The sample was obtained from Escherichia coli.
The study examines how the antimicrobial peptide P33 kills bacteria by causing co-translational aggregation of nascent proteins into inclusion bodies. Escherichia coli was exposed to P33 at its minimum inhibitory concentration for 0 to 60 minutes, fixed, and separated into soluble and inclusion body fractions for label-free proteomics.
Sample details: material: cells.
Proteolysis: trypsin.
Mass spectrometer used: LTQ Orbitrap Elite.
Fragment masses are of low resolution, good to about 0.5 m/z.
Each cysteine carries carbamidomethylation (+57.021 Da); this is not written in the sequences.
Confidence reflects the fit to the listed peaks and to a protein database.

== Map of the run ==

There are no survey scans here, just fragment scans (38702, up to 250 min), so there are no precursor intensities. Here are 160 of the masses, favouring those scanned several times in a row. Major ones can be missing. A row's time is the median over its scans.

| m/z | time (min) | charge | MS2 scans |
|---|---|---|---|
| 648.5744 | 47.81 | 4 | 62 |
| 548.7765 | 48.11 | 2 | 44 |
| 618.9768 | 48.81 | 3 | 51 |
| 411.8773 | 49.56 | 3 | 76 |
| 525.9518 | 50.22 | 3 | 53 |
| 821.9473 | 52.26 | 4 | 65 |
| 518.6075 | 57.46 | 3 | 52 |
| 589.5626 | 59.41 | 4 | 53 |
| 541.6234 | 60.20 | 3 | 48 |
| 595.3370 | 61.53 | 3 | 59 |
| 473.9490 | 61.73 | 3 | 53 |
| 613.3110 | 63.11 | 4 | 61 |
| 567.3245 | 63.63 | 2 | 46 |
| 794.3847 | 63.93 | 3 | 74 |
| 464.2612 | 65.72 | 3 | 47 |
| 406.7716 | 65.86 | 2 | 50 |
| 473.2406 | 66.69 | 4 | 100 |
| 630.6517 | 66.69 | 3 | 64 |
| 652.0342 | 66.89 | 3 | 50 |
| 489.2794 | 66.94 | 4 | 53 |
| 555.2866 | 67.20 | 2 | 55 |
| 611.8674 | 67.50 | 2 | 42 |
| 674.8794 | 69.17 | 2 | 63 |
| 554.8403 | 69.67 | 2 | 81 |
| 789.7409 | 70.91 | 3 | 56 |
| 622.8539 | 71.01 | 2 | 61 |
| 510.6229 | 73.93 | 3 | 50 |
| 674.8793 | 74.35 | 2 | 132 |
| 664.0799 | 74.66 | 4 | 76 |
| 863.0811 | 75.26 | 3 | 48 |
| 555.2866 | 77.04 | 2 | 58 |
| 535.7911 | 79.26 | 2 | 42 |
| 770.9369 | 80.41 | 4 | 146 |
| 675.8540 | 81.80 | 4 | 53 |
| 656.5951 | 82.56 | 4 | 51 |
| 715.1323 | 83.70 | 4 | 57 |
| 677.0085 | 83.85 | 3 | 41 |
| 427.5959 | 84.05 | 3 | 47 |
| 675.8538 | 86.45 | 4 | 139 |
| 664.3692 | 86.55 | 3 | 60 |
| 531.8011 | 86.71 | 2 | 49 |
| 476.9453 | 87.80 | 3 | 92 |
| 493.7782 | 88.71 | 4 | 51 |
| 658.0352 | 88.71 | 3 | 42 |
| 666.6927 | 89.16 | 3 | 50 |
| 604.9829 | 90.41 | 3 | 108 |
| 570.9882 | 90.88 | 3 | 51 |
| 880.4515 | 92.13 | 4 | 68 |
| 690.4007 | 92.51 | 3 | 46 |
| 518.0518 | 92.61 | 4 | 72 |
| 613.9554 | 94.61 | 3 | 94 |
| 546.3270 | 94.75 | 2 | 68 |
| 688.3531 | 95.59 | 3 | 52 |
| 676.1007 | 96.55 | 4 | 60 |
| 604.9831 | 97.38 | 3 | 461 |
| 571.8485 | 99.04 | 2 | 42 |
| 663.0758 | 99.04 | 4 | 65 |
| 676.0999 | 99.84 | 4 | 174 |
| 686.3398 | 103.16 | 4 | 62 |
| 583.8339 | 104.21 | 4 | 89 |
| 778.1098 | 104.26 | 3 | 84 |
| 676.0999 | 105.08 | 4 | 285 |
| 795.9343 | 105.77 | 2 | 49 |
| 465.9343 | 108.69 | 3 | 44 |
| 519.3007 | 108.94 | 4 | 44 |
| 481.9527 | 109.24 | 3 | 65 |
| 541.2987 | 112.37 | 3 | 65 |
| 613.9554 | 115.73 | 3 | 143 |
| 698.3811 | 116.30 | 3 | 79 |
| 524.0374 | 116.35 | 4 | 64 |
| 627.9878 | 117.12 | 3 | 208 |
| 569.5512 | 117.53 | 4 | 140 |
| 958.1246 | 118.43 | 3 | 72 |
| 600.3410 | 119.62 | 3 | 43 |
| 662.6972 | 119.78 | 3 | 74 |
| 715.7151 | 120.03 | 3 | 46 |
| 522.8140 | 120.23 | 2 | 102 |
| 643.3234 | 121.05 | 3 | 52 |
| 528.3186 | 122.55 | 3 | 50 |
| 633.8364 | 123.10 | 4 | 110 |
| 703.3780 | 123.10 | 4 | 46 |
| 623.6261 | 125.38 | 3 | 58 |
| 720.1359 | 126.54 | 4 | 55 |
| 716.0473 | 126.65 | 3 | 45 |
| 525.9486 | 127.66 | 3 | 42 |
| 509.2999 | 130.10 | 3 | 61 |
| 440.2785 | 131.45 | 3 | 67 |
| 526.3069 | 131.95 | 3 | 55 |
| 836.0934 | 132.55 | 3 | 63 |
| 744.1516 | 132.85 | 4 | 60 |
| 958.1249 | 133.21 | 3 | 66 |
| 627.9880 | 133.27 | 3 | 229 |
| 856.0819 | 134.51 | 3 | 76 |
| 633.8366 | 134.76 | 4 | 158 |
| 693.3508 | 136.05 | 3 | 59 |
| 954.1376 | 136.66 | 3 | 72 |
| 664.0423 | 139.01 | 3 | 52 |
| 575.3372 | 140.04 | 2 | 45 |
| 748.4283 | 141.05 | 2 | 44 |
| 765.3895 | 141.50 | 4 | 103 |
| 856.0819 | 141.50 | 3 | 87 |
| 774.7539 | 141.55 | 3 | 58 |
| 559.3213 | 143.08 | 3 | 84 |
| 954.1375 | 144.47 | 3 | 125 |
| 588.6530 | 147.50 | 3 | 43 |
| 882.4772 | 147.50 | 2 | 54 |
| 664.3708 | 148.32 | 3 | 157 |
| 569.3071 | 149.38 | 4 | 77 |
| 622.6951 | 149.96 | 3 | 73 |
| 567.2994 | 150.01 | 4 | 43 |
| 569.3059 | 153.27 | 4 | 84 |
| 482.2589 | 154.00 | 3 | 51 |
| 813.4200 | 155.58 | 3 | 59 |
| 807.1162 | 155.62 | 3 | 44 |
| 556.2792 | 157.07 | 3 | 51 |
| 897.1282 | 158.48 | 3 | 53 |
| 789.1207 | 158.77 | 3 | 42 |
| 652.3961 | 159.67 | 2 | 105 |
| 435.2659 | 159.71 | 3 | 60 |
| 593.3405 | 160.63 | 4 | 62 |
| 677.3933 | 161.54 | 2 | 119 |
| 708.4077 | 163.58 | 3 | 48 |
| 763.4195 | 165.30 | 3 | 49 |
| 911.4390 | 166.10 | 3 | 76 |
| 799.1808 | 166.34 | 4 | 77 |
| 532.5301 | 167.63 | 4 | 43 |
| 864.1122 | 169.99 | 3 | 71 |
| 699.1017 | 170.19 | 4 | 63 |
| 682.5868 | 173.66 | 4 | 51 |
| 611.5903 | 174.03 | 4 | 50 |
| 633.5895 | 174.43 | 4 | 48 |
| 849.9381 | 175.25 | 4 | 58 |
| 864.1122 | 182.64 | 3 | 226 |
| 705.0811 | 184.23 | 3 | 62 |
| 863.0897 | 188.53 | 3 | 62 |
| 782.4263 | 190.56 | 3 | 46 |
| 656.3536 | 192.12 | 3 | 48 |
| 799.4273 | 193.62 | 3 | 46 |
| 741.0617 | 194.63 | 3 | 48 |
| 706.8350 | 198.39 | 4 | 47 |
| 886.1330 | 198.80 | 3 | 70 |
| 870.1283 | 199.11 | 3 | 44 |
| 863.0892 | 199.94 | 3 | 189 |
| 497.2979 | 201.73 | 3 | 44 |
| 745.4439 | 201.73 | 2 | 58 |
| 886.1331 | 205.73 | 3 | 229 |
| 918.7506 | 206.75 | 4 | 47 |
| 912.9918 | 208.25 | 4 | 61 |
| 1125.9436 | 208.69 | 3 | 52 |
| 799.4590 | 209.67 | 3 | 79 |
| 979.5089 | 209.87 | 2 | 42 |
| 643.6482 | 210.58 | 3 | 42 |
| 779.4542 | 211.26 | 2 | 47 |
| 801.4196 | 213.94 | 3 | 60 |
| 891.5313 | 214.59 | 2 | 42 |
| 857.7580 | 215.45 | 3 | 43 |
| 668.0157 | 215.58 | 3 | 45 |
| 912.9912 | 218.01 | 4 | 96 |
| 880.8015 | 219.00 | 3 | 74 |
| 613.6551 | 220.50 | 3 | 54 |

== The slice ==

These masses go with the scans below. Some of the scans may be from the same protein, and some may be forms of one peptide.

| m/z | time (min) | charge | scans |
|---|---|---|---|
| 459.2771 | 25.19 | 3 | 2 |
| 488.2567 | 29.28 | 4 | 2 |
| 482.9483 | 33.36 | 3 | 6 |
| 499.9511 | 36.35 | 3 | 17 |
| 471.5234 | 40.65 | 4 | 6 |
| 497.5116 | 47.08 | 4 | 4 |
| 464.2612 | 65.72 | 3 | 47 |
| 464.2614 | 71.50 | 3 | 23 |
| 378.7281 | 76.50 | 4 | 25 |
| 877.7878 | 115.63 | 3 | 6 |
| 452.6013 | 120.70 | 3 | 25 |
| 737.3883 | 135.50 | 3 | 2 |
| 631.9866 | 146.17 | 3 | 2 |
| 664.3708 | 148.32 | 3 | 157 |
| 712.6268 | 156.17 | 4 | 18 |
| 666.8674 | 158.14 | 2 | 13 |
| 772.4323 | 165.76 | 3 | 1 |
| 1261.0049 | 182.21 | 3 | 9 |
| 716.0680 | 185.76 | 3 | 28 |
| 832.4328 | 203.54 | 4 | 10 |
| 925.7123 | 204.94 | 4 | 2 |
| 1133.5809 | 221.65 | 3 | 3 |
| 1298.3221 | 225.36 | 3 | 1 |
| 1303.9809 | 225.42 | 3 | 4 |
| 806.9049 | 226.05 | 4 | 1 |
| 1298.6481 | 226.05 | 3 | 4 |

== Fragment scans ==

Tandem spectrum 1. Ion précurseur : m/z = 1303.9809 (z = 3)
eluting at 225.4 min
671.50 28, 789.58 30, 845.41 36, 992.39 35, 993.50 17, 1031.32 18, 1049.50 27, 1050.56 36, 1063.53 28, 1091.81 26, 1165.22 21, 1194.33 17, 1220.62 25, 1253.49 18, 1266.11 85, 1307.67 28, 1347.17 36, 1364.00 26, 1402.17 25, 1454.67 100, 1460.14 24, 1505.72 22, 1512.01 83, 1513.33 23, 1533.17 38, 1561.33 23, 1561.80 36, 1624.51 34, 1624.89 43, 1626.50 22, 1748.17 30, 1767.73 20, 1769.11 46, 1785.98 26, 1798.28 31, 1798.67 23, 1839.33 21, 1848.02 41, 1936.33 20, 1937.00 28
Fragment matches:
  845.41 y8
  992.39 y9 +F
  1049.50 y10 +G
  1454.67 y13 +EEF
  1063.53 y19²⁺
  1512.01 y28²⁺
  1561.33 y29²⁺ +V
  789.58 b8
  1785.98 b18
  1460.14 b28²⁺
  1533.17 b29²⁺ +F
  1748.17 b33²⁺
  1307.67 y12-H2O
  1767.73 b18-H2O
  1624.51 b31-H2O²⁺
  993.50 y9 13C
Likeliest peptide: YVGLN[+0.9840]GAIVGM[+15.9949]TTFGESAPAELLFEEFGFTVDNVVAK
Conf.: 45%
Also possible: none
Source protein: Transketolase 1 (tktA, P27302), if the peptide is right

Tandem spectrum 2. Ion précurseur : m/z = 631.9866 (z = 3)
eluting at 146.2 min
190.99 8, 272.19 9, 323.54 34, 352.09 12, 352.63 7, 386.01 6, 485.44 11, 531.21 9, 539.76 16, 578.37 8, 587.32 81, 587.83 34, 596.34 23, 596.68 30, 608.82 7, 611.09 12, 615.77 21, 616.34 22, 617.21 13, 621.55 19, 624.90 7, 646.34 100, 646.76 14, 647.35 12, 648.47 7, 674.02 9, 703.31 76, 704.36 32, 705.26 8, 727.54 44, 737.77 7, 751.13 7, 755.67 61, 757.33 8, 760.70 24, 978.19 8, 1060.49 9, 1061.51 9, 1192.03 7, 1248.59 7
Fragment matches:
  539.76 y9²⁺
  596.68 y10²⁺ +L
  352.09 b6²⁺
  1060.49 y9-H2O
  1061.51 y9-NH3
  587.32 y10-H2O²⁺
  531.21 y9-H2O²⁺ or y9-NH3²⁺
  703.31 b6 or b12²⁺
Likeliest peptide: AQEINM[+15.9949]LDTNMKTQLK
Conf.: 60%
Also possible: none
Source protein: Alkyl hydroperoxide reductase subunit F (ahpF, Q8XBT4), if the peptide is right

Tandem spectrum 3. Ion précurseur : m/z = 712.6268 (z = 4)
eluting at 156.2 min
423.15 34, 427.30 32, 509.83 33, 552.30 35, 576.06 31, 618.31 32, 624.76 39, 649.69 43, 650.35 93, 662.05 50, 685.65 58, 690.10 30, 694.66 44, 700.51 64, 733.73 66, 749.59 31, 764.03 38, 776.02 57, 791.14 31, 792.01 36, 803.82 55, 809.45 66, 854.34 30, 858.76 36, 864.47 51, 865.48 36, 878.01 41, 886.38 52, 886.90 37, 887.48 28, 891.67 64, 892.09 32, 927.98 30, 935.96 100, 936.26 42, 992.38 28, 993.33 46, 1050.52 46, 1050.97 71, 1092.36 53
Fragment matches:
  423.15 y3 +FTR
  650.35 y5 +QV
  749.59 y6 +V
  864.47 y7 +D
  764.03 b15²⁺
  886.90 b18²⁺ +SGT
  935.96 b19²⁺ +V
  992.38 b20²⁺ +I
  1050.52 b21²⁺ +D
  865.48 y7 13C
Likeliest peptide: ASDVKDSSLRVPN[+0.9840]GVSGTVIDVQVFTR
Conf.: 65%
Also possible: none
Source protein: DNA-directed RNA polymerase subunit beta (rpoB, P0A8V4), if the peptide is right

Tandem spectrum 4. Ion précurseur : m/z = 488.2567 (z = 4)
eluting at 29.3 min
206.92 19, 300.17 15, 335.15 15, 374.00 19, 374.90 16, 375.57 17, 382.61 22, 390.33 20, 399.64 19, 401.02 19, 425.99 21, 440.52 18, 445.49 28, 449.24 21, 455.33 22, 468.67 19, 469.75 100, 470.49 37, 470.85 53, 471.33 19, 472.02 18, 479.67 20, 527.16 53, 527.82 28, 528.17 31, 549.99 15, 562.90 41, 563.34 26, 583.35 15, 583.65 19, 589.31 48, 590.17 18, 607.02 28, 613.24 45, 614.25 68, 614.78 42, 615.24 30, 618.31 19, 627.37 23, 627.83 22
Fragment matches:
  469.75 y9²⁺
  527.16 y10²⁺ +N[+0.9840]
  562.90 y11²⁺ +A
  627.37 y12²⁺ +E
  589.31 y16³⁺
  613.24 y17³⁺ +A
  455.33 b4
  449.24 b8²⁺
Likeliest peptide: IANRELEAN[+0.9840]GKVGATYSR
Conf.: 90%
Also possible: none
Source protein: DNA-directed RNA polymerase subunit beta' (rpoC, P0A8T8)

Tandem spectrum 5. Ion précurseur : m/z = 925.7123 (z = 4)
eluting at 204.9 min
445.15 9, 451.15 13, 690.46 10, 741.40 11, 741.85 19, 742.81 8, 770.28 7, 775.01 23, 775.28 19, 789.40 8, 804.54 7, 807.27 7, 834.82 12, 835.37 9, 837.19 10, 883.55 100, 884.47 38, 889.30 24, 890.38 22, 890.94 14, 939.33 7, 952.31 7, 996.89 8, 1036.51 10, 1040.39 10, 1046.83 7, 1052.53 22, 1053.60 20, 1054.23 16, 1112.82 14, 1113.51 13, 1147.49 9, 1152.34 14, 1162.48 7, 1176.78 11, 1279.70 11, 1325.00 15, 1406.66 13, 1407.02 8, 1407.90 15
Fragment matches:
  889.30 y8
  445.15 y8²⁺
  1052.53 y9 +Y
  1279.70 y11 +NL
  770.28 b13²⁺
  834.82 b14²⁺ +Q
  939.33 b16²⁺ +PI
  996.89 b17²⁺ +D
  741.85 b19³⁺ +MV
  775.01 b20³⁺ +V
  1325.00 b23²⁺ +VNL
  1406.66 b24²⁺ +Y
  1152.34 b30³⁺ or b20-H2O²⁺
Likeliest peptide: RGQDDAIM[+15.9949]EEHQIQPIDMVVVNLYPFAQTVAR
Conf.: 90%
Also possible: none
Source protein: Bifunctional purine biosynthesis protein PurH (purH, Q8X611)

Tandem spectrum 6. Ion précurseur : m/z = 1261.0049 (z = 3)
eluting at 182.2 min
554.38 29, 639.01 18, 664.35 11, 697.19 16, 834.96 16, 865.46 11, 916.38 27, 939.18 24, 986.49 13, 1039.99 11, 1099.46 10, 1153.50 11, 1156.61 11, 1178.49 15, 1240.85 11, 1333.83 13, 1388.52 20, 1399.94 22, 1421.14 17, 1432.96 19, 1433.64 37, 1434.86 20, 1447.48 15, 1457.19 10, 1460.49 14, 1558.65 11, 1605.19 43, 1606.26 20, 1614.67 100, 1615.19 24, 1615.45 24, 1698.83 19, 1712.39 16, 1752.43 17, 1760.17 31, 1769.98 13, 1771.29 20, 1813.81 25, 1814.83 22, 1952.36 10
Fragment matches:
  554.38 y5
  1153.50 y11
  1433.64 y28²⁺
  916.38 b9
  1099.46 b22²⁺
  1614.67 b32²⁺
  1712.39 b34²⁺ +PV
  1039.99 y20-H2O²⁺
  1605.19 b32-H2O²⁺
  1760.17 b35-H2O²⁺
Likeliest peptide: SKTIATENAPAAIGPYVQGVDLGNM[+15.9949]IITSGQIPVNPK
Conf.: 60%
Also possible: none
Source protein: 2-iminobutanoate/2-iminopropanoate deaminase (ridA, P0AF93), if the peptide is right

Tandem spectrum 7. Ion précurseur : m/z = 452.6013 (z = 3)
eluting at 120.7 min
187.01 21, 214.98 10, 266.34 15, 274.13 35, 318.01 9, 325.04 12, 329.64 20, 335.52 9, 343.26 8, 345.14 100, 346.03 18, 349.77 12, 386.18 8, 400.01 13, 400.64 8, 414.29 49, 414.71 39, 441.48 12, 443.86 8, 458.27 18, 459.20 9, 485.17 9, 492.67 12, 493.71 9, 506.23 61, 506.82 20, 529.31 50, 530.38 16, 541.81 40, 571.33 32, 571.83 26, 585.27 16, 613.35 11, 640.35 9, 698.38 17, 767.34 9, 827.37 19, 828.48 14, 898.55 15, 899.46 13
Fragment matches:
  274.13 y2 +VR
  345.14 y3 +A
  458.27 y4 +I
  529.31 y5 +A
  329.64 y6²⁺ +E
  386.18 y7²⁺ +I
  571.33 y10²⁺ +KIE
  214.98 b2 +DV
  343.26 b3 +K
  585.27 b5 +IE
  698.38 b6 +I
  349.77 b6²⁺
  827.37 b7 +E
  414.29 b7²⁺
  898.55 b8 +A
  506.23 b9²⁺ +I
  541.81 b10²⁺ +A
  640.35 y6-H2O
  187.01 a2
  530.38 y5 13C
Likeliest peptide: DVKIEIEAIAVR
Conf.: 95%
Also possible: none
Source protein: 2-iminobutanoate/2-iminopropanoate deaminase (ridA, P0AF93) (or a close relative)

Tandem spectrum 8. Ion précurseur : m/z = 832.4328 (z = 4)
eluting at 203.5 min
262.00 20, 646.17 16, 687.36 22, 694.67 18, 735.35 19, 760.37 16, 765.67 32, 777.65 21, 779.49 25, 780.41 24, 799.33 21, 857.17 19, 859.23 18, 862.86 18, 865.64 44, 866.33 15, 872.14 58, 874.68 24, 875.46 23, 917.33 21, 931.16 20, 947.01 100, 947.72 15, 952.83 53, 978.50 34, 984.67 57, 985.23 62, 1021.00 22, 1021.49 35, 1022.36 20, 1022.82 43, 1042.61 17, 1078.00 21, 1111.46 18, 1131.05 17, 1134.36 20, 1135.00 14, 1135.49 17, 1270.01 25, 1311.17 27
Fragment matches:
  262.00 y2 +SR
  687.36 y6
  859.23 y8 +TA
  952.83 y17²⁺
  1021.00 b19²⁺
  1134.36 b21²⁺ +LD
  857.17 b24³⁺ +AET
  985.23 b28³⁺
  1022.82 b29³⁺ +I
  1042.61 y10-NH3
  760.37 b7-NH3
  1111.46 a11
  917.33 b9-H2O or y16²⁺
  947.01 b18-H2O²⁺ or b27³⁺
Likeliest peptide: AYKTDPTSAFGGIIAFNRELDAETAQAIISR
Conf.: 90%
Also possible: none
Source protein: Bifunctional purine biosynthesis protein PurH (purH, Q8X611)

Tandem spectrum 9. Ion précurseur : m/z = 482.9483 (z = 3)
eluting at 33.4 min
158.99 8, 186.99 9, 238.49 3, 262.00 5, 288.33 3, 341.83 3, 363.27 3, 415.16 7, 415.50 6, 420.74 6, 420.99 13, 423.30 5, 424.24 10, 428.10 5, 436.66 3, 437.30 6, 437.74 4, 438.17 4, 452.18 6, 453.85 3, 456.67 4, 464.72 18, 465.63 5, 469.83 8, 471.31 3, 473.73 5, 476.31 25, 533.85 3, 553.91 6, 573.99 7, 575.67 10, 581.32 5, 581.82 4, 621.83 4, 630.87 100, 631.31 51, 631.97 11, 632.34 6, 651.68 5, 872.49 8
Fragment matches:
  262.00 y2 +SR
  363.27 y3 +T
  476.31 y4 +I
  581.32 y11²⁺
  630.87 y12²⁺ +V
  420.99 y12³⁺
  186.99 b2 +SV
  872.49 b9
  436.66 b9²⁺
  158.99 a2
Likeliest peptide: SVVNSSGKLVITSR
Conf.: 99%
Also possible: none
Source protein: DNA-directed RNA polymerase subunit beta' (rpoC, P0A8T8)

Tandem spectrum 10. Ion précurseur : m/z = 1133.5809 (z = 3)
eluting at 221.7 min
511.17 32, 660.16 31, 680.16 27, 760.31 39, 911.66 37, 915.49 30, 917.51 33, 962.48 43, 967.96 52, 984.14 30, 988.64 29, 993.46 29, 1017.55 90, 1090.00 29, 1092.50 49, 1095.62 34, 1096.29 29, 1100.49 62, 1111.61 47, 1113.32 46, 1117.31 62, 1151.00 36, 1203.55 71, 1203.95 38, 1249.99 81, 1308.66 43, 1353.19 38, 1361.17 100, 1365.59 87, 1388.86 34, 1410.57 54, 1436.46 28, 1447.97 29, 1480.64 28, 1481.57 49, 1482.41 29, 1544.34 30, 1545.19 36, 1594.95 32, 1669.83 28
Fragment matches:
  680.16 y6
  993.46 y9 +ELA
  1092.50 y10 +V
  1308.66 y12 +SE
  1365.59 y13 +G
  1095.62 y30³⁺
  511.17 b10²⁺
  1017.55 b19²⁺
  1203.55 b23²⁺
  1480.64 b29²⁺
  1436.46 b28-H2O²⁺
Likeliest peptide: GGYVLKDCAGQPELIFIATGSEVELAVAAYEK
Conf.: 90%
Also possible: none
Source protein: Transketolase 1 (tktA, P27302)

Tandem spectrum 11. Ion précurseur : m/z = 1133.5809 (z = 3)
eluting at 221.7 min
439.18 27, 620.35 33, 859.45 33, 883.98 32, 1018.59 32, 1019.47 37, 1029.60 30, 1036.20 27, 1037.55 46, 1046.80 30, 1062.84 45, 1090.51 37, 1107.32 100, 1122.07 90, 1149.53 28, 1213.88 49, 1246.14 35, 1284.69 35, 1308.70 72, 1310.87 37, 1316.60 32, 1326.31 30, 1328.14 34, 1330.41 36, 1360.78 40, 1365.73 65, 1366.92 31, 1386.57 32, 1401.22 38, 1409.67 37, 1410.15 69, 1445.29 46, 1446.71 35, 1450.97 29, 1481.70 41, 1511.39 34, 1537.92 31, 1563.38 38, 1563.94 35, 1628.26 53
Fragment matches:
  439.18 y3 +YEK
  1308.70 y12
  1365.73 y13 +G
  1537.92 y15 +AT
  1149.53 b11
  1410.15 b27²⁺
  1445.29 b28²⁺ +A
  1366.92 y13 13C
Likeliest peptide: GGYVLKDCAGQPELIFIATGSEVELAVAAYEK
Conf.: 90%
Also possible: none
Source protein: Transketolase 1 (tktA, P27302)

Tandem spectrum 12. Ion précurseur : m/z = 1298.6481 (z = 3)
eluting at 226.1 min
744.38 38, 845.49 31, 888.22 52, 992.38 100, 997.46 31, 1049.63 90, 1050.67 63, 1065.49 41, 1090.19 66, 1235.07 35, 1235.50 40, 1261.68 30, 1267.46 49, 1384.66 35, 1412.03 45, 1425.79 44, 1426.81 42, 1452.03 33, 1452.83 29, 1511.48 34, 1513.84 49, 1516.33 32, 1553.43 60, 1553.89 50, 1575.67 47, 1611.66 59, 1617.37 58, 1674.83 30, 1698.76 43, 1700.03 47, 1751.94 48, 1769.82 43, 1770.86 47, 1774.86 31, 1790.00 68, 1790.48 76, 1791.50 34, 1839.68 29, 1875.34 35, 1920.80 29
Fragment matches:
  744.38 y7
  845.49 y8 +T
  992.38 y9 +F
  1049.63 y10 +G
  1235.50 y23²⁺
  1553.43 y29²⁺
  1425.79 b14
  1611.66 b16 +GE
  1698.76 b17 +S
  1769.82 b18 +A
  1452.03 b28²⁺
  1575.67 b30²⁺ +FT
  1920.80 b20-NH3
  1516.33 b29-H2O²⁺
  1050.67 y10 13C
  1426.81 b14 13C
  1770.86 b18 13C
Likeliest peptide: YVGLN[+0.9840]GAIVGMTTFGESAPAELLFEEFGFTVDNVVAK
Conf.: 75%
Also possible: none
Source protein: Transketolase 1 (tktA, P27302), if the peptide is right

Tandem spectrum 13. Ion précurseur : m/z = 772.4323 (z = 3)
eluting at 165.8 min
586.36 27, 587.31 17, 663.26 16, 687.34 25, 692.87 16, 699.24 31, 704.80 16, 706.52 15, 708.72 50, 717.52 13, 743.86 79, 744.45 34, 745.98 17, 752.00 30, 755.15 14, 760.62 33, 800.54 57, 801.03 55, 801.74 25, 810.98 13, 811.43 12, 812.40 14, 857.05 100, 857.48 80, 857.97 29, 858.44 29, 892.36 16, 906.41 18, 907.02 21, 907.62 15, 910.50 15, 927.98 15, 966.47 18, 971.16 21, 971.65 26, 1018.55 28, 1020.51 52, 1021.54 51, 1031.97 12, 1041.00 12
Fragment matches:
  744.45 y7
  708.72 y14²⁺
  743.86 y15²⁺ +A
  800.54 y16²⁺ +I
  857.05 y17²⁺ +I
  971.16 y19²⁺ +EV
  1020.51 y20²⁺ +V
  586.36 b5-NH3
  811.43 b7-H2O
  812.40 b7-NH3
  907.02 b17²⁺ or y18²⁺
Likeliest peptide: QFVEVIIAPSASEEALKITAAK
Conf.: 90%
Also possible: none
Source protein: Bifunctional purine biosynthesis protein PurH (purH, Q8X611)

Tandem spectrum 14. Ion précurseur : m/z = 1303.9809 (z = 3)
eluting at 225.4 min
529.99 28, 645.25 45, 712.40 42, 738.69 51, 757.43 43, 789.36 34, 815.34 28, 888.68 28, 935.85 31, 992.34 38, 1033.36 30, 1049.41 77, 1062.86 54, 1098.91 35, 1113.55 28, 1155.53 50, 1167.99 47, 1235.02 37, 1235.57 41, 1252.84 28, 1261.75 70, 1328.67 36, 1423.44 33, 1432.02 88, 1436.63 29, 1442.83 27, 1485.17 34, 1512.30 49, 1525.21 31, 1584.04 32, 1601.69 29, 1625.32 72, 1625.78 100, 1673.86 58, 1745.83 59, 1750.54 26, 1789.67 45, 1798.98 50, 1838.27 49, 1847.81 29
Fragment matches:
  645.25 y6
  992.34 y9 +FTV
  1049.41 y10 +G
  1601.69 y14
  1062.86 y19²⁺
  1235.57 y23²⁺
  789.36 b8
  1155.53 b23²⁺
  1584.04 b30²⁺
  1436.63 y13-H2O
  529.99 y5 or b5-H2O
  1098.91 y20²⁺ or b22²⁺
Likeliest peptide: YVGLN[+0.9840]GAIVGM[+15.9949]TTFGESAPAELLFEEFGFTVDNVVAK
Conf.: 75%
Also possible: none
Source protein: Transketolase 1 (tktA, P27302), if the peptide is right

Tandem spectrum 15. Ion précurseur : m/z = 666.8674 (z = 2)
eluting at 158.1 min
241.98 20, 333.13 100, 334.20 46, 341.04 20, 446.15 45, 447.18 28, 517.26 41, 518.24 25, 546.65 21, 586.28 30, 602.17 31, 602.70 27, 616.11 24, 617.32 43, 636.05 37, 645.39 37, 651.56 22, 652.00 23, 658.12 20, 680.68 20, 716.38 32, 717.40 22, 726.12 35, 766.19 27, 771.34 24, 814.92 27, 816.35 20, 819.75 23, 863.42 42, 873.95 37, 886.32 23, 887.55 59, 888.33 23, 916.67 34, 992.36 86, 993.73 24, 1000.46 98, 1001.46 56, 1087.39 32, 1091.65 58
Fragment matches:
  333.13 y3 +SAR
  446.15 y4 +L
  517.26 y5 +A
  645.39 y6 +Q
  716.38 y7 +A
  863.42 y8 +F
  992.36 y9 +E
  1091.65 y10 +V
  546.65 y10²⁺
  602.70 y11²⁺ +I
  241.98 b3 +AGI
  341.04 b4 +V
  617.32 b6 +EF
  816.35 b8 +AQ
  887.55 b9 +A
  1000.46 b10 +L
  1087.39 b11 +S
  658.12 parent-H2O²⁺
  1001.46 b10 13C
Likeliest peptide: AGIVEFAQALSAR
Conf.: 99%
Also possible: none
Source protein: Bifunctional purine biosynthesis protein PurH (purH, Q8X611)

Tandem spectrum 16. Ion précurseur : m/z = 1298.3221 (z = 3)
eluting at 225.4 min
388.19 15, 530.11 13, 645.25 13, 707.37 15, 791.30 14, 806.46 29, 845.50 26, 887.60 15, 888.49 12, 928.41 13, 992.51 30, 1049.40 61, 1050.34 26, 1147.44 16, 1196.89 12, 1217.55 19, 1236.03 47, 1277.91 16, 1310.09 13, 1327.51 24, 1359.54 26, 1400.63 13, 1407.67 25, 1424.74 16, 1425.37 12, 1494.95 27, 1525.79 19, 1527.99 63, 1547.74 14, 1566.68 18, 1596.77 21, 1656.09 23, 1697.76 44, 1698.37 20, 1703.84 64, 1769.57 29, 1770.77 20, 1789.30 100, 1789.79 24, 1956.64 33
Fragment matches:
  645.25 y6
  845.50 y8 +TV
  992.51 y9 +F
  1049.40 y10 +G
  1956.64 y17
  1359.54 y25²⁺
  887.60 b9
  1424.74 b14
  1697.76 b17 +GES
  1789.30 b34²⁺
  1400.63 y26-H2O²⁺
  1494.95 y28-H2O²⁺
  1407.67 b14-NH3
  530.11 y5 or b5-NH3
  1566.68 b30-H2O²⁺ or b30-NH3²⁺
  1050.34 y10 13C
Likeliest peptide: YVGLNGAIVGMTTFGESAPAELLFEEFGFTVDNVVAK
Conf.: 90%
Also possible: none
Source protein: Transketolase 1 (tktA, P27302)

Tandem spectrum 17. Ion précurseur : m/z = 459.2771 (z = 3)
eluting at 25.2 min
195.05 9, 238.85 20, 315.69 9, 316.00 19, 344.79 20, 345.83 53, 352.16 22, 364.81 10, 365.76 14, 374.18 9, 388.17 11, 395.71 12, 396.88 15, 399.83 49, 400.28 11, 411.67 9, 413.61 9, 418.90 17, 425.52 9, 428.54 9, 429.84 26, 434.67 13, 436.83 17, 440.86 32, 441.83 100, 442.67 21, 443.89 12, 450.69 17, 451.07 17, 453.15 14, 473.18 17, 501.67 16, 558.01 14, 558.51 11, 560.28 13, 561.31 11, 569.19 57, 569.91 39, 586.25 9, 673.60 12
Fragment matches:
  374.18 y3 +AKR
  473.18 y4 +V
  586.25 y5 +L
  569.19 y10²⁺
  395.71 b7²⁺
  501.67 b9²⁺ +LV
  352.16 b3 or b6²⁺
Likeliest peptide: THLHTLSLVAKR
Conf.: 99%
Also possible: none
Source protein: Nitrogen regulatory protein (ptsN, P69829)

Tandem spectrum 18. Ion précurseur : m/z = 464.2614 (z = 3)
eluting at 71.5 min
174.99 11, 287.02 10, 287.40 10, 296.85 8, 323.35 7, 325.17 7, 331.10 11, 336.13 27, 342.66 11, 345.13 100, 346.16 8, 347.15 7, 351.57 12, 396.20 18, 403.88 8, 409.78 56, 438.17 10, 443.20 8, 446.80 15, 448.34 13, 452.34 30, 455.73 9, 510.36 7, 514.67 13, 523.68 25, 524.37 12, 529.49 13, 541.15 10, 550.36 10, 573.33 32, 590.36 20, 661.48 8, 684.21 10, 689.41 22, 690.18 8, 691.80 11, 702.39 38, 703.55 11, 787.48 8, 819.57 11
Fragment matches:
  174.99 y1 +R
  573.33 y5
  702.39 y6 +E
  351.57 y6²⁺
  590.36 b6
  689.41 b7 +V
  409.78 b8²⁺ +E
  523.68 b10²⁺ +LN[+0.9840]
  342.66 y6-H2O²⁺
  325.17 b4-NH3
  287.40 y5²⁺ or b6-NH3²⁺
  345.13 y3 or b7²⁺
  703.55 y6 13C
Likeliest peptide: VKGGFTVELN[+0.9840]GIR
Conf.: 40%
Also possible: none
Source protein: Small ribosomal subunit protein bS1 (rpsA, P0AG69), if the peptide is right

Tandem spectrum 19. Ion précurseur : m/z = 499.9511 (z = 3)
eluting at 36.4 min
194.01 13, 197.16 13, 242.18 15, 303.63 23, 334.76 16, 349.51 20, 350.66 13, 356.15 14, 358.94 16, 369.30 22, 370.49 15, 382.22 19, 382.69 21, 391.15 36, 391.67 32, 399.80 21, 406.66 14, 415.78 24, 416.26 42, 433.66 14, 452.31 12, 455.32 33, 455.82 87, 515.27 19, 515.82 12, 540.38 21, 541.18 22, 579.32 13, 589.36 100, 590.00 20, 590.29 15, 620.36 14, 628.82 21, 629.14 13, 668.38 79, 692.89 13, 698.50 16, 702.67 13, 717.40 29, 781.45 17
Fragment matches:
  589.36 y5
  717.40 y6 +Q
  415.78 y7²⁺ +I
  579.32 y10²⁺ +QAQ
  628.82 y11²⁺ +V
  692.89 y12²⁺ +K
  242.18 b2 +LK
  540.38 b5 +VQA
  668.38 b6 +Q
  334.76 b6²⁺
  781.45 b7 +I
  391.15 b7²⁺
  455.32 b8²⁺ +Q
  452.31 b4-NH3
  382.22 b7-H2O²⁺
  515.27 y9²⁺ or y4-NH3
Likeliest peptide: LKVQAQIQGDEIR
Conf.: 99%
Also possible: none
Source protein: Nucleotide-binding protein YajQ (yajQ, P0A8E9)

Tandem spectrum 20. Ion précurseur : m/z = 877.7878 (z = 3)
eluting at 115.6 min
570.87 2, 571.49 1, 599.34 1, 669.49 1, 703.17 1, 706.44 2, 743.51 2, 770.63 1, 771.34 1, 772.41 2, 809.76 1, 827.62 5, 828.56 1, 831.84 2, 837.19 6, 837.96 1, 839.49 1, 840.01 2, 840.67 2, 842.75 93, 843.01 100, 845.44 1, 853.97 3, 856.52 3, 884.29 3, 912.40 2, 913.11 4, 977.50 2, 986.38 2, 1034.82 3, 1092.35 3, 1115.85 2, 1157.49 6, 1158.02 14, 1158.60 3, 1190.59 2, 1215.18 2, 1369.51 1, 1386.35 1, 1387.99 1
Fragment matches:
  977.50 y8
  1092.35 y9 +D
  913.11 b19²⁺
Likeliest peptide: GSDLVVTAIAEGRKAADGIM[+15.9949]NWLEV
Conf.: 90%
Also possible: none
Source protein: Glutamate synthase [NADPH] small chain (gltD, P09832)

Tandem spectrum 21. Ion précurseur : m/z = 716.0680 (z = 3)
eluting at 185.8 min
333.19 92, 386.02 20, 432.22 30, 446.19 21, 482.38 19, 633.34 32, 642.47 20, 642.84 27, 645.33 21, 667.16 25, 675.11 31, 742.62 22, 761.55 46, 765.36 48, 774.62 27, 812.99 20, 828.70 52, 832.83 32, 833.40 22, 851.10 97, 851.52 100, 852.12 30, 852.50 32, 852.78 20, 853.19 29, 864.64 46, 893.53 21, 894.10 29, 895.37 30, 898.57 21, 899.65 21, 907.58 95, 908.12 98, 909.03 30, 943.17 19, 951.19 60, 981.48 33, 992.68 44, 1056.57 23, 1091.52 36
Against scan 15, the neutral mass is about 813.46 Da heavier. The peaks in common include scan 15's y3, y4, y6, y9 and y10.
Fragment matches:
  333.19 y3 +SAR
  446.19 y4 +L
  645.33 y6 +QA
  432.22 y8²⁺ +FA
  992.68 y9 +E
  1091.52 y10 +V
  667.16 y13²⁺ +AGI
  981.48 y19²⁺
  642.84 b13²⁺
  851.10 b17²⁺
  907.58 b18²⁺ +L
  951.19 b19²⁺ +S
  742.62 b15-H2O²⁺
  898.57 b18-H2O²⁺
Likeliest peptide: ALLSVSDKAGIVEFAQALSAR
Conf.: 90%
Also possible: none
Source protein: Bifunctional purine biosynthesis protein PurH (purH, Q8X611)

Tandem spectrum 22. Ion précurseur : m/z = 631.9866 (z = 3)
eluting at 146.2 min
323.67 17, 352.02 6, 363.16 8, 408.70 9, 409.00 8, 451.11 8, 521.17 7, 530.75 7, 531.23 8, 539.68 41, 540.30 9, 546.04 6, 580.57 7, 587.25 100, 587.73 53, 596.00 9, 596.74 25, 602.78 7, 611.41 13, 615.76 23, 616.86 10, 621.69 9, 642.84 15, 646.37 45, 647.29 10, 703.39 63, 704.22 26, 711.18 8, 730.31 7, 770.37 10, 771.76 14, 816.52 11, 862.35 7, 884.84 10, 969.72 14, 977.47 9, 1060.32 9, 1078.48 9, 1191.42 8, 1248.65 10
Fragment matches:
  862.35 y7
  1078.48 y9 +DT
  539.68 y9²⁺
  596.74 y10²⁺ +L
  816.52 b7
  409.00 b7²⁺
  730.31 y6-H2O
  530.75 y9-H2O²⁺
  703.39 b6 or b12²⁺
Likeliest peptide: AQEINM[+15.9949]LDTNMKTQLK
Conf.: 60%
Also possible: none
Source protein: Alkyl hydroperoxide reductase subunit F (ahpF, Q8XBT4), if the peptide is right

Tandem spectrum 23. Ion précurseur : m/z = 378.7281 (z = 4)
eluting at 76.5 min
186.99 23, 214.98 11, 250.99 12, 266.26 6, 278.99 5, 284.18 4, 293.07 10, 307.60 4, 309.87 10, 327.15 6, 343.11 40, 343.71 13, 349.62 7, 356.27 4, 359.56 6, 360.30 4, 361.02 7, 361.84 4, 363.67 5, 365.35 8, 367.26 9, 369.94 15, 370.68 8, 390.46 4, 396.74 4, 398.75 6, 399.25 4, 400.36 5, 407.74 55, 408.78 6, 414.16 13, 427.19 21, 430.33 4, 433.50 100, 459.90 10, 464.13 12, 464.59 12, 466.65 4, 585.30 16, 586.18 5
Against scan 7, the neutral mass is about 156.10 Da heavier. Recurring here: scan 7's b2, b6²⁺ and b7²⁺. Shifted by that mass, divided by the ion's charge: that scan's y2 to 430.33 (y3 here), y6²⁺ to 407.74 (y7²⁺ here), y7²⁺ to 464.13 (y8²⁺ here).
Fragment matches:
  430.33 y3 +VRR
  343.71 y6²⁺ +AIA
  407.74 y7²⁺ +E
  464.13 y8²⁺ +I
  309.87 y8³⁺
  433.50 y11³⁺ +KIE
  214.98 b2 +DV
  293.07 b5²⁺ +KIE
  349.62 b6²⁺ +I
  414.16 b7²⁺ +E
  186.99 a2
  585.30 b5 or y10²⁺
Likeliest peptide: DVKIEIEAIAVRR
Conf.: 99%
Also possible: none
Source protein: 2-iminobutanoate/2-iminopropanoate deaminase (ridA, P0AF93)

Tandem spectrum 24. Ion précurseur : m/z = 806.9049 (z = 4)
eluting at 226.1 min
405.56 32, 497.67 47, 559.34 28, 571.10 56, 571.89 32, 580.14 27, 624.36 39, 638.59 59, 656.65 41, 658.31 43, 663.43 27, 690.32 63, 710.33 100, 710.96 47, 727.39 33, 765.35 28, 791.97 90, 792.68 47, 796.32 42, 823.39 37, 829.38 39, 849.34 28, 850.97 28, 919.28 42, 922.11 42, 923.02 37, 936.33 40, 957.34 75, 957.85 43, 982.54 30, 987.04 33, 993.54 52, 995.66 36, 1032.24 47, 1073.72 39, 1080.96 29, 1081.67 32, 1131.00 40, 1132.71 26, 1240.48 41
Fragment matches:
  710.33 y6
  823.39 y7 +I
  936.33 y8 +L
  922.11 y16²⁺
  957.34 y17²⁺ +A
  1240.48 b11
  656.65 b12²⁺ +A
  765.35 b14²⁺ +AM[+15.9949]
  1080.96 b20²⁺
  849.34 b16-H2O²⁺
  559.34 a5
Likeliest peptide: [+42.0106]-SITKDQIIEAVAAM[+15.9949]SVMDVVELISAM[+15.9949]EEK
Conf.: 60%
Also possible: [+42.0106]-SITKDQIIEAVAAMSVM[+15.9949]DVVELISAM[+15.9949]EEK - 30%
The fragments leave the site open.
Source protein: Large ribosomal subunit protein bL12 (rplL, P0A7K4)

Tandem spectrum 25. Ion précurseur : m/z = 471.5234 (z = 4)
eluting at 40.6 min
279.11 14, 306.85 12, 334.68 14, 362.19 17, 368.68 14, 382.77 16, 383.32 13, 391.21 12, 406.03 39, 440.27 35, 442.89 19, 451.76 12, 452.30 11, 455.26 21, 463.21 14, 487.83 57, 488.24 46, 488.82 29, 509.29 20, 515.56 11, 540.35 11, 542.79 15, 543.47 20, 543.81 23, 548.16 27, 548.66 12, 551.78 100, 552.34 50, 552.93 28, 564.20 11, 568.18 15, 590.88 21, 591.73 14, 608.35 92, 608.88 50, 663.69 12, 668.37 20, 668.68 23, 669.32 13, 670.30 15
Against scan 19, this peptide measures about 385.23 Da heavier. The peaks in common include scan 19's b5, b6, b6²⁺, b7²⁺ and b8²⁺. Shifted by that mass, divided by the ion's charge: that scan's y7²⁺ to 608.35 (y11²⁺ here).
Fragment matches:
  487.83 y9²⁺
  551.78 y10²⁺ +Q
  608.35 y11²⁺ +I
  406.03 y11³⁺
  540.35 b5
  668.37 b6 +Q
  334.68 b6²⁺
  391.21 b7²⁺ +I
  455.26 b8²⁺ +Q
  452.30 b4-NH3
Likeliest peptide: LKVQAQIQGDEIRVTGK
Conf.: 90%
Also possible: none
Source protein: Nucleotide-binding protein YajQ (yajQ, P0A8E9)

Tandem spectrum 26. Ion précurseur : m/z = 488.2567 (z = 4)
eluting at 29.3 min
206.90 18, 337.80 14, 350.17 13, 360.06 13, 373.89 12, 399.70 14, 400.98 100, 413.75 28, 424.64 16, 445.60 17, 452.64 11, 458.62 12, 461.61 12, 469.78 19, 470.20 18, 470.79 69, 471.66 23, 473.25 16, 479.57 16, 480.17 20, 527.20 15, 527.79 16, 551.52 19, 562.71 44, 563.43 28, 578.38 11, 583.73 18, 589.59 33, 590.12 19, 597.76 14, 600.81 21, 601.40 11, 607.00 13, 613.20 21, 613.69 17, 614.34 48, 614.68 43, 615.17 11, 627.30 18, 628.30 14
The same precursor as scan 4 and at about the same time. Recurring here: scan 4's y9²⁺, y11²⁺, y12²⁺ and y16³⁺.
Fragment matches:
  469.78 y9²⁺
  562.71 y11²⁺ +AN[+0.9840]
  627.30 y12²⁺ +E
  589.59 y16³⁺
  413.75 b7²⁺
Likeliest peptide: IANRELEAN[+0.9840]GKVGATYSR
Conf.: 90%
Also possible: none
Source protein: DNA-directed RNA polymerase subunit beta' (rpoC, P0A8T8)

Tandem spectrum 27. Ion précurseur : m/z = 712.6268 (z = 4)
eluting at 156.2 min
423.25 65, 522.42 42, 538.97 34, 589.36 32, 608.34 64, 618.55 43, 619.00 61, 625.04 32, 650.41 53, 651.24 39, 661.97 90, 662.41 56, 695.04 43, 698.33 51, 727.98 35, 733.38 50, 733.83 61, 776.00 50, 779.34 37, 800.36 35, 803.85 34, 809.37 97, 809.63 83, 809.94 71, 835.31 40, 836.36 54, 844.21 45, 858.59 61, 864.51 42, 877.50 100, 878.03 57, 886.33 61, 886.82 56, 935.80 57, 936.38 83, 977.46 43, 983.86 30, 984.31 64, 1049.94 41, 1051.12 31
Fragment matches:
  423.25 y3 +FTR
  522.42 y4 +V
  650.41 y5 +Q
  864.51 y7 +DV
  977.46 y8 +I
  886.82 b18²⁺
  1049.94 b21²⁺ +VID
  983.86 b20-H2O²⁺ or b20-NH3²⁺
Likeliest peptide: ASDVKDSSLRVPN[+0.9840]GVSGTVIDVQVFTR
Conf.: 75%
Also possible: ASDVKDSSLR[+0.9840]VPNGVSGTVIDVQVFTR - 10%
The fragments leave the site open.
Source protein: DNA-directed RNA polymerase subunit beta (rpoB, P0A8V4)

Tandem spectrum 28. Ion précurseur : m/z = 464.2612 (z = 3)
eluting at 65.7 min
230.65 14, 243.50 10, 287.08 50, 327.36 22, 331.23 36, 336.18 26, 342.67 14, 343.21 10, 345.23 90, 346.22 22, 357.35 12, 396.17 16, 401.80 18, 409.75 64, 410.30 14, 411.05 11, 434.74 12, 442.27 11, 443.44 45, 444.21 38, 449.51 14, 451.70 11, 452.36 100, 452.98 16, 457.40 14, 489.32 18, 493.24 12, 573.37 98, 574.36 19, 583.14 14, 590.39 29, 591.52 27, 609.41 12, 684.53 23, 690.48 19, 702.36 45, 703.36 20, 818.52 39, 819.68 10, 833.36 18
Fragment matches:
  345.23 y3 +GIR
  230.65 y4²⁺ +N[+0.9840]
  573.37 y5 +L
  702.36 y6 +E
  451.70 y8²⁺ +TV
  489.32 b5
  590.39 b6 +T
  818.52 b8 +VE
  409.75 b8²⁺
  442.27 y4-H2O
  457.40 b9-H2O²⁺
  574.36 y5 13C
  703.36 y6 13C
  819.68 b8 13C
Likeliest peptide: VKGGFTVELN[+0.9840]GIR
Conf.: 90%
Also possible: none
Source protein: Small ribosomal subunit protein bS1 (rpsA, P0AG69)

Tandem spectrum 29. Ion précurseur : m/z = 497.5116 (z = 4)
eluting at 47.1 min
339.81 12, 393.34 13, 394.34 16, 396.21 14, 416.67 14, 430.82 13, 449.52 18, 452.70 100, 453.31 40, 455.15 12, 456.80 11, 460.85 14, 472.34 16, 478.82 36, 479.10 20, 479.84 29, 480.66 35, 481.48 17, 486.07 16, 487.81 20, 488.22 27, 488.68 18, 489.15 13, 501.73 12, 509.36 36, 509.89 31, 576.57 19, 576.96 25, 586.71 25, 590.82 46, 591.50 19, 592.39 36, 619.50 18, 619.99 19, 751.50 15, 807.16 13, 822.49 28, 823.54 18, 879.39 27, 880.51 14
Fragment matches:
  452.70 y8²⁺
  509.36 y9²⁺ +I
  590.82 y10²⁺ +Y
  486.07 b8²⁺
  396.21 b4-H2O or y7²⁺
Likeliest peptide: IKN[+0.9840]GEYTYIINTTSGRR
Conf.: 65%
Also possible: none
Source protein: Carbamoyl phosphate synthase large chain (carB, P63737), if the peptide is right

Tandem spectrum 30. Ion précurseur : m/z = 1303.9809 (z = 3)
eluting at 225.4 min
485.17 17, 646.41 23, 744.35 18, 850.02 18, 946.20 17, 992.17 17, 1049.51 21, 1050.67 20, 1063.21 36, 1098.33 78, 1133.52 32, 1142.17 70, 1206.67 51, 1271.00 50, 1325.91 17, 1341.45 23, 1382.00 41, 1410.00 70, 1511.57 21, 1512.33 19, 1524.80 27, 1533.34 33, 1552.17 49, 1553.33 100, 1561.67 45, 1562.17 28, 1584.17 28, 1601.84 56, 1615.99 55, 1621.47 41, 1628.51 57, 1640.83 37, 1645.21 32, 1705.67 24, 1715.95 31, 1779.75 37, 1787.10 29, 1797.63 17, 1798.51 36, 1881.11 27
Fragment matches:
  744.35 y7
  1049.51 y10 +GFT
  1325.91 y12 +EF
  1601.84 y14 +FE
  1063.21 y19²⁺
  1142.17 y21²⁺ +SA
  1206.67 y22²⁺ +E
  1410.00 y26²⁺
  1511.57 y28²⁺ +GM[+15.9949]
  1561.67 y29²⁺ +V
  1533.34 b29²⁺
  1584.17 b30²⁺ +T
  1797.63 b34²⁺
  1787.10 y34-H2O²⁺
  1098.33 b22²⁺ or y20²⁺
Likeliest peptide: YVGLN[+0.9840]GAIVGM[+15.9949]TTFGESAPAELLFEEFGFTVDNVVAK
Conf.: 75%
Also possible: YVGLNGAIVGM[+15.9949]TTFGESAPAELLFEEFGFTVDNVVAK via the M+1 peak - 10%
A deamidated peptide is hard to tell from a heavier isotope of the unmodified one.
Source protein: Transketolase 1 (tktA, P27302)

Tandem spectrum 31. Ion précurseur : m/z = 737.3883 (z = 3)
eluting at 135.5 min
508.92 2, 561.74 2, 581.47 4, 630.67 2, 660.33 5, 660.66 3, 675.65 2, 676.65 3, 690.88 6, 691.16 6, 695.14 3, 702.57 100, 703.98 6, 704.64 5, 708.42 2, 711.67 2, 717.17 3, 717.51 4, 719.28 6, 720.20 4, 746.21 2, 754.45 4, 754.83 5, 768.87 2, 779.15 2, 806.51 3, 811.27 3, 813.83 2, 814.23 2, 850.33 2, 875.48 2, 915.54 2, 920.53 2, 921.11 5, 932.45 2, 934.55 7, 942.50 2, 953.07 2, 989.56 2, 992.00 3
Fragment matches:
  690.88 y13²⁺
  754.83 y14²⁺ +K
  702.57 b6
Likeliest peptide: TVFLQIKNTSDKDMSGLQGK
Conf.: 90%
Also possible: none
Source protein: TraT complement resistance protein (AU473_13805, A0AAN1ALP7)

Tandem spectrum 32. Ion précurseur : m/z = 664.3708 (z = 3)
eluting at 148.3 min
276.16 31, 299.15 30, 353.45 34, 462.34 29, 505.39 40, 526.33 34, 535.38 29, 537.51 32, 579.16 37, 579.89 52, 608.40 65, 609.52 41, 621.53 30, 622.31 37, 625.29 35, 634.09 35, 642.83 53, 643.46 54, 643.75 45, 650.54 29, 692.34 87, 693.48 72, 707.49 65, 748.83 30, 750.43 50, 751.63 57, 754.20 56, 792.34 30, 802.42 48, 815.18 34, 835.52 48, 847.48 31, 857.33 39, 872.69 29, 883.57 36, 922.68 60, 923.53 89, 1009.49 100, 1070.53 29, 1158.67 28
Fragment matches:
  622.31 y6
  750.43 y8 +GA
  692.34 y14²⁺
  748.83 y15²⁺ +I
  299.15 b3 +VKA
  608.40 b6 +PVI
  707.49 b7 +V
  835.52 b8 +Q
  802.42 b16²⁺
  922.68 b19²⁺ +IAG
  535.38 y5 or b10²⁺
Likeliest peptide: VKAPVIVQFSNGGASFIAGK via the M+1 peak
Conf.: 90%
Also possible: none
Source protein: Fructose-bisphosphate aldolase class 2 (fbaA, P0AB72)

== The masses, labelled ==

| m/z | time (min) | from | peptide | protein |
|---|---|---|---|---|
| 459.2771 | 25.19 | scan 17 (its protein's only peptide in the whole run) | THLHTLSLVAKR | ptsN (rests on one peptide) |
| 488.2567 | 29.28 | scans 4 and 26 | IANRELEAN[+0.9840]GKVGATYSR | rpoC |
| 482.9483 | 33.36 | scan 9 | SVVNSSGKLVITSR | rpoC |
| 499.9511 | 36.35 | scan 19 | LKVQAQIQGDEIR | yajQ |
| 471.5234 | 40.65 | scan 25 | LKVQAQIQGDEIRVTGK | yajQ |
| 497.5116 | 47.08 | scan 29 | IKN[+0.9840]GEYTYIINTTSGRR (uncertain) | carB, if the peptide is right |
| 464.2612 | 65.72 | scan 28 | VKGGFTVELN[+0.9840]GIR | rpsA |
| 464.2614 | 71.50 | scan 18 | VKGGFTVELN[+0.9840]GIR (only a guess) | rpsA, if the peptide is right |
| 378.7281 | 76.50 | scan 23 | DVKIEIEAIAVRR | ridA |
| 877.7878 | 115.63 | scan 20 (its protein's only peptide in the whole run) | GSDLVVTAIAEGRKAADGIM[+15.9949]NWLEV | gltD (rests on one peptide) |
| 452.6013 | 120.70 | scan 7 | DVKIEIEAIAVR | ridA (or a close relative) |
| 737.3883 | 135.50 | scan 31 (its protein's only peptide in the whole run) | TVFLQIKNTSDKDMSGLQGK | TraT complement resistance protein (A0AAN1ALP7) (rests on one peptide) |
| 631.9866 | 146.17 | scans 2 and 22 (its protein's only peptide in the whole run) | AQEINM[+15.9949]LDTNMKTQLK (uncertain) | ahpF, if the peptide is right (rests on one peptide) |
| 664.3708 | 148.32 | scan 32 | VKAPVIVQFSNGGASFIAGK via the M+1 peak | fbaA |
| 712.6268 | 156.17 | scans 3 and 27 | ASDVKDSSLRVPN[+0.9840]GVSGTVIDVQVFTR (site uncertain) | rpoB |
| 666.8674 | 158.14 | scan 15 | AGIVEFAQALSAR | purH |
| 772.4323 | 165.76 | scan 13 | QFVEVIIAPSASEEALKITAAK | purH |
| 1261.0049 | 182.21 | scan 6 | SKTIATENAPAAIGPYVQGVDLGNM[+15.9949]IITSGQIPVNPK (uncertain) | ridA, if the peptide is right |
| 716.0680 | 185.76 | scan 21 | ALLSVSDKAGIVEFAQALSAR | purH |
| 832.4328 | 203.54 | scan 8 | AYKTDPTSAFGGIIAFNRELDAETAQAIISR | purH |
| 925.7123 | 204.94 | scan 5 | RGQDDAIM[+15.9949]EEHQIQPIDMVVVNLYPFAQTVAR | purH |
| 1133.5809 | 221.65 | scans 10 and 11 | GGYVLKDCAGQPELIFIATGSEVELAVAAYEK | tktA |
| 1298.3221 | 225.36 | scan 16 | YVGLNGAIVGMTTFGESAPAELLFEEFGFTVDNVVAK | tktA |
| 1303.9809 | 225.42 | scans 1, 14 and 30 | YVGLN[+0.9840]GAIVGM[+15.9949]TTFGESAPAELLFEEFGFTVDNVVAK (uncertain) | tktA |
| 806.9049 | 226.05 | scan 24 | [+42.0106]-SITKDQIIEAVAAM[+15.9949]SVMDVVELISAM[+15.9949]EEK (site uncertain) | rplL |
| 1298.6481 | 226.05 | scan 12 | YVGLN[+0.9840]GAIVGMTTFGESAPAELLFEEFGFTVDNVVAK (uncertain) | tktA, if the peptide is right |

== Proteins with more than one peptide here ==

- Scans 4, 9 and 26: 2 peptides of DNA-directed RNA polymerase subunit beta' (rpoC, P0A8T8). These scans cover residues 965-978 and 1287-1304 of its 1407 residues.
- Scans 5, 8, 13, 15 and 21: 5 peptides of Bifunctional purine biosynthesis protein PurH (purH, Q8X611). These scans cover residues 10-30, 83-114 and 307-359 of its 529 residues.
- Scans 7 and 23: 2 peptides of 2-iminobutanoate/2-iminopropanoate deaminase (ridA, P0AF93). These scans cover residues 116-128 of its 128 residues. 1 of the peptides could also come from a close relative. Scan 6 may belong here too.
- Scans 10, 11, 16 and 30: 2 peptides of Transketolase 1 (tktA, P27302). These scans cover residues 539-570 and 622-658 of its 663 residues. Scans 1, 12 and 14 may belong here too.
- Scans 19 and 25: 2 peptides of Nucleotide-binding protein YajQ (yajQ, P0A8E9). These scans cover residues 119-135 of its 163 residues.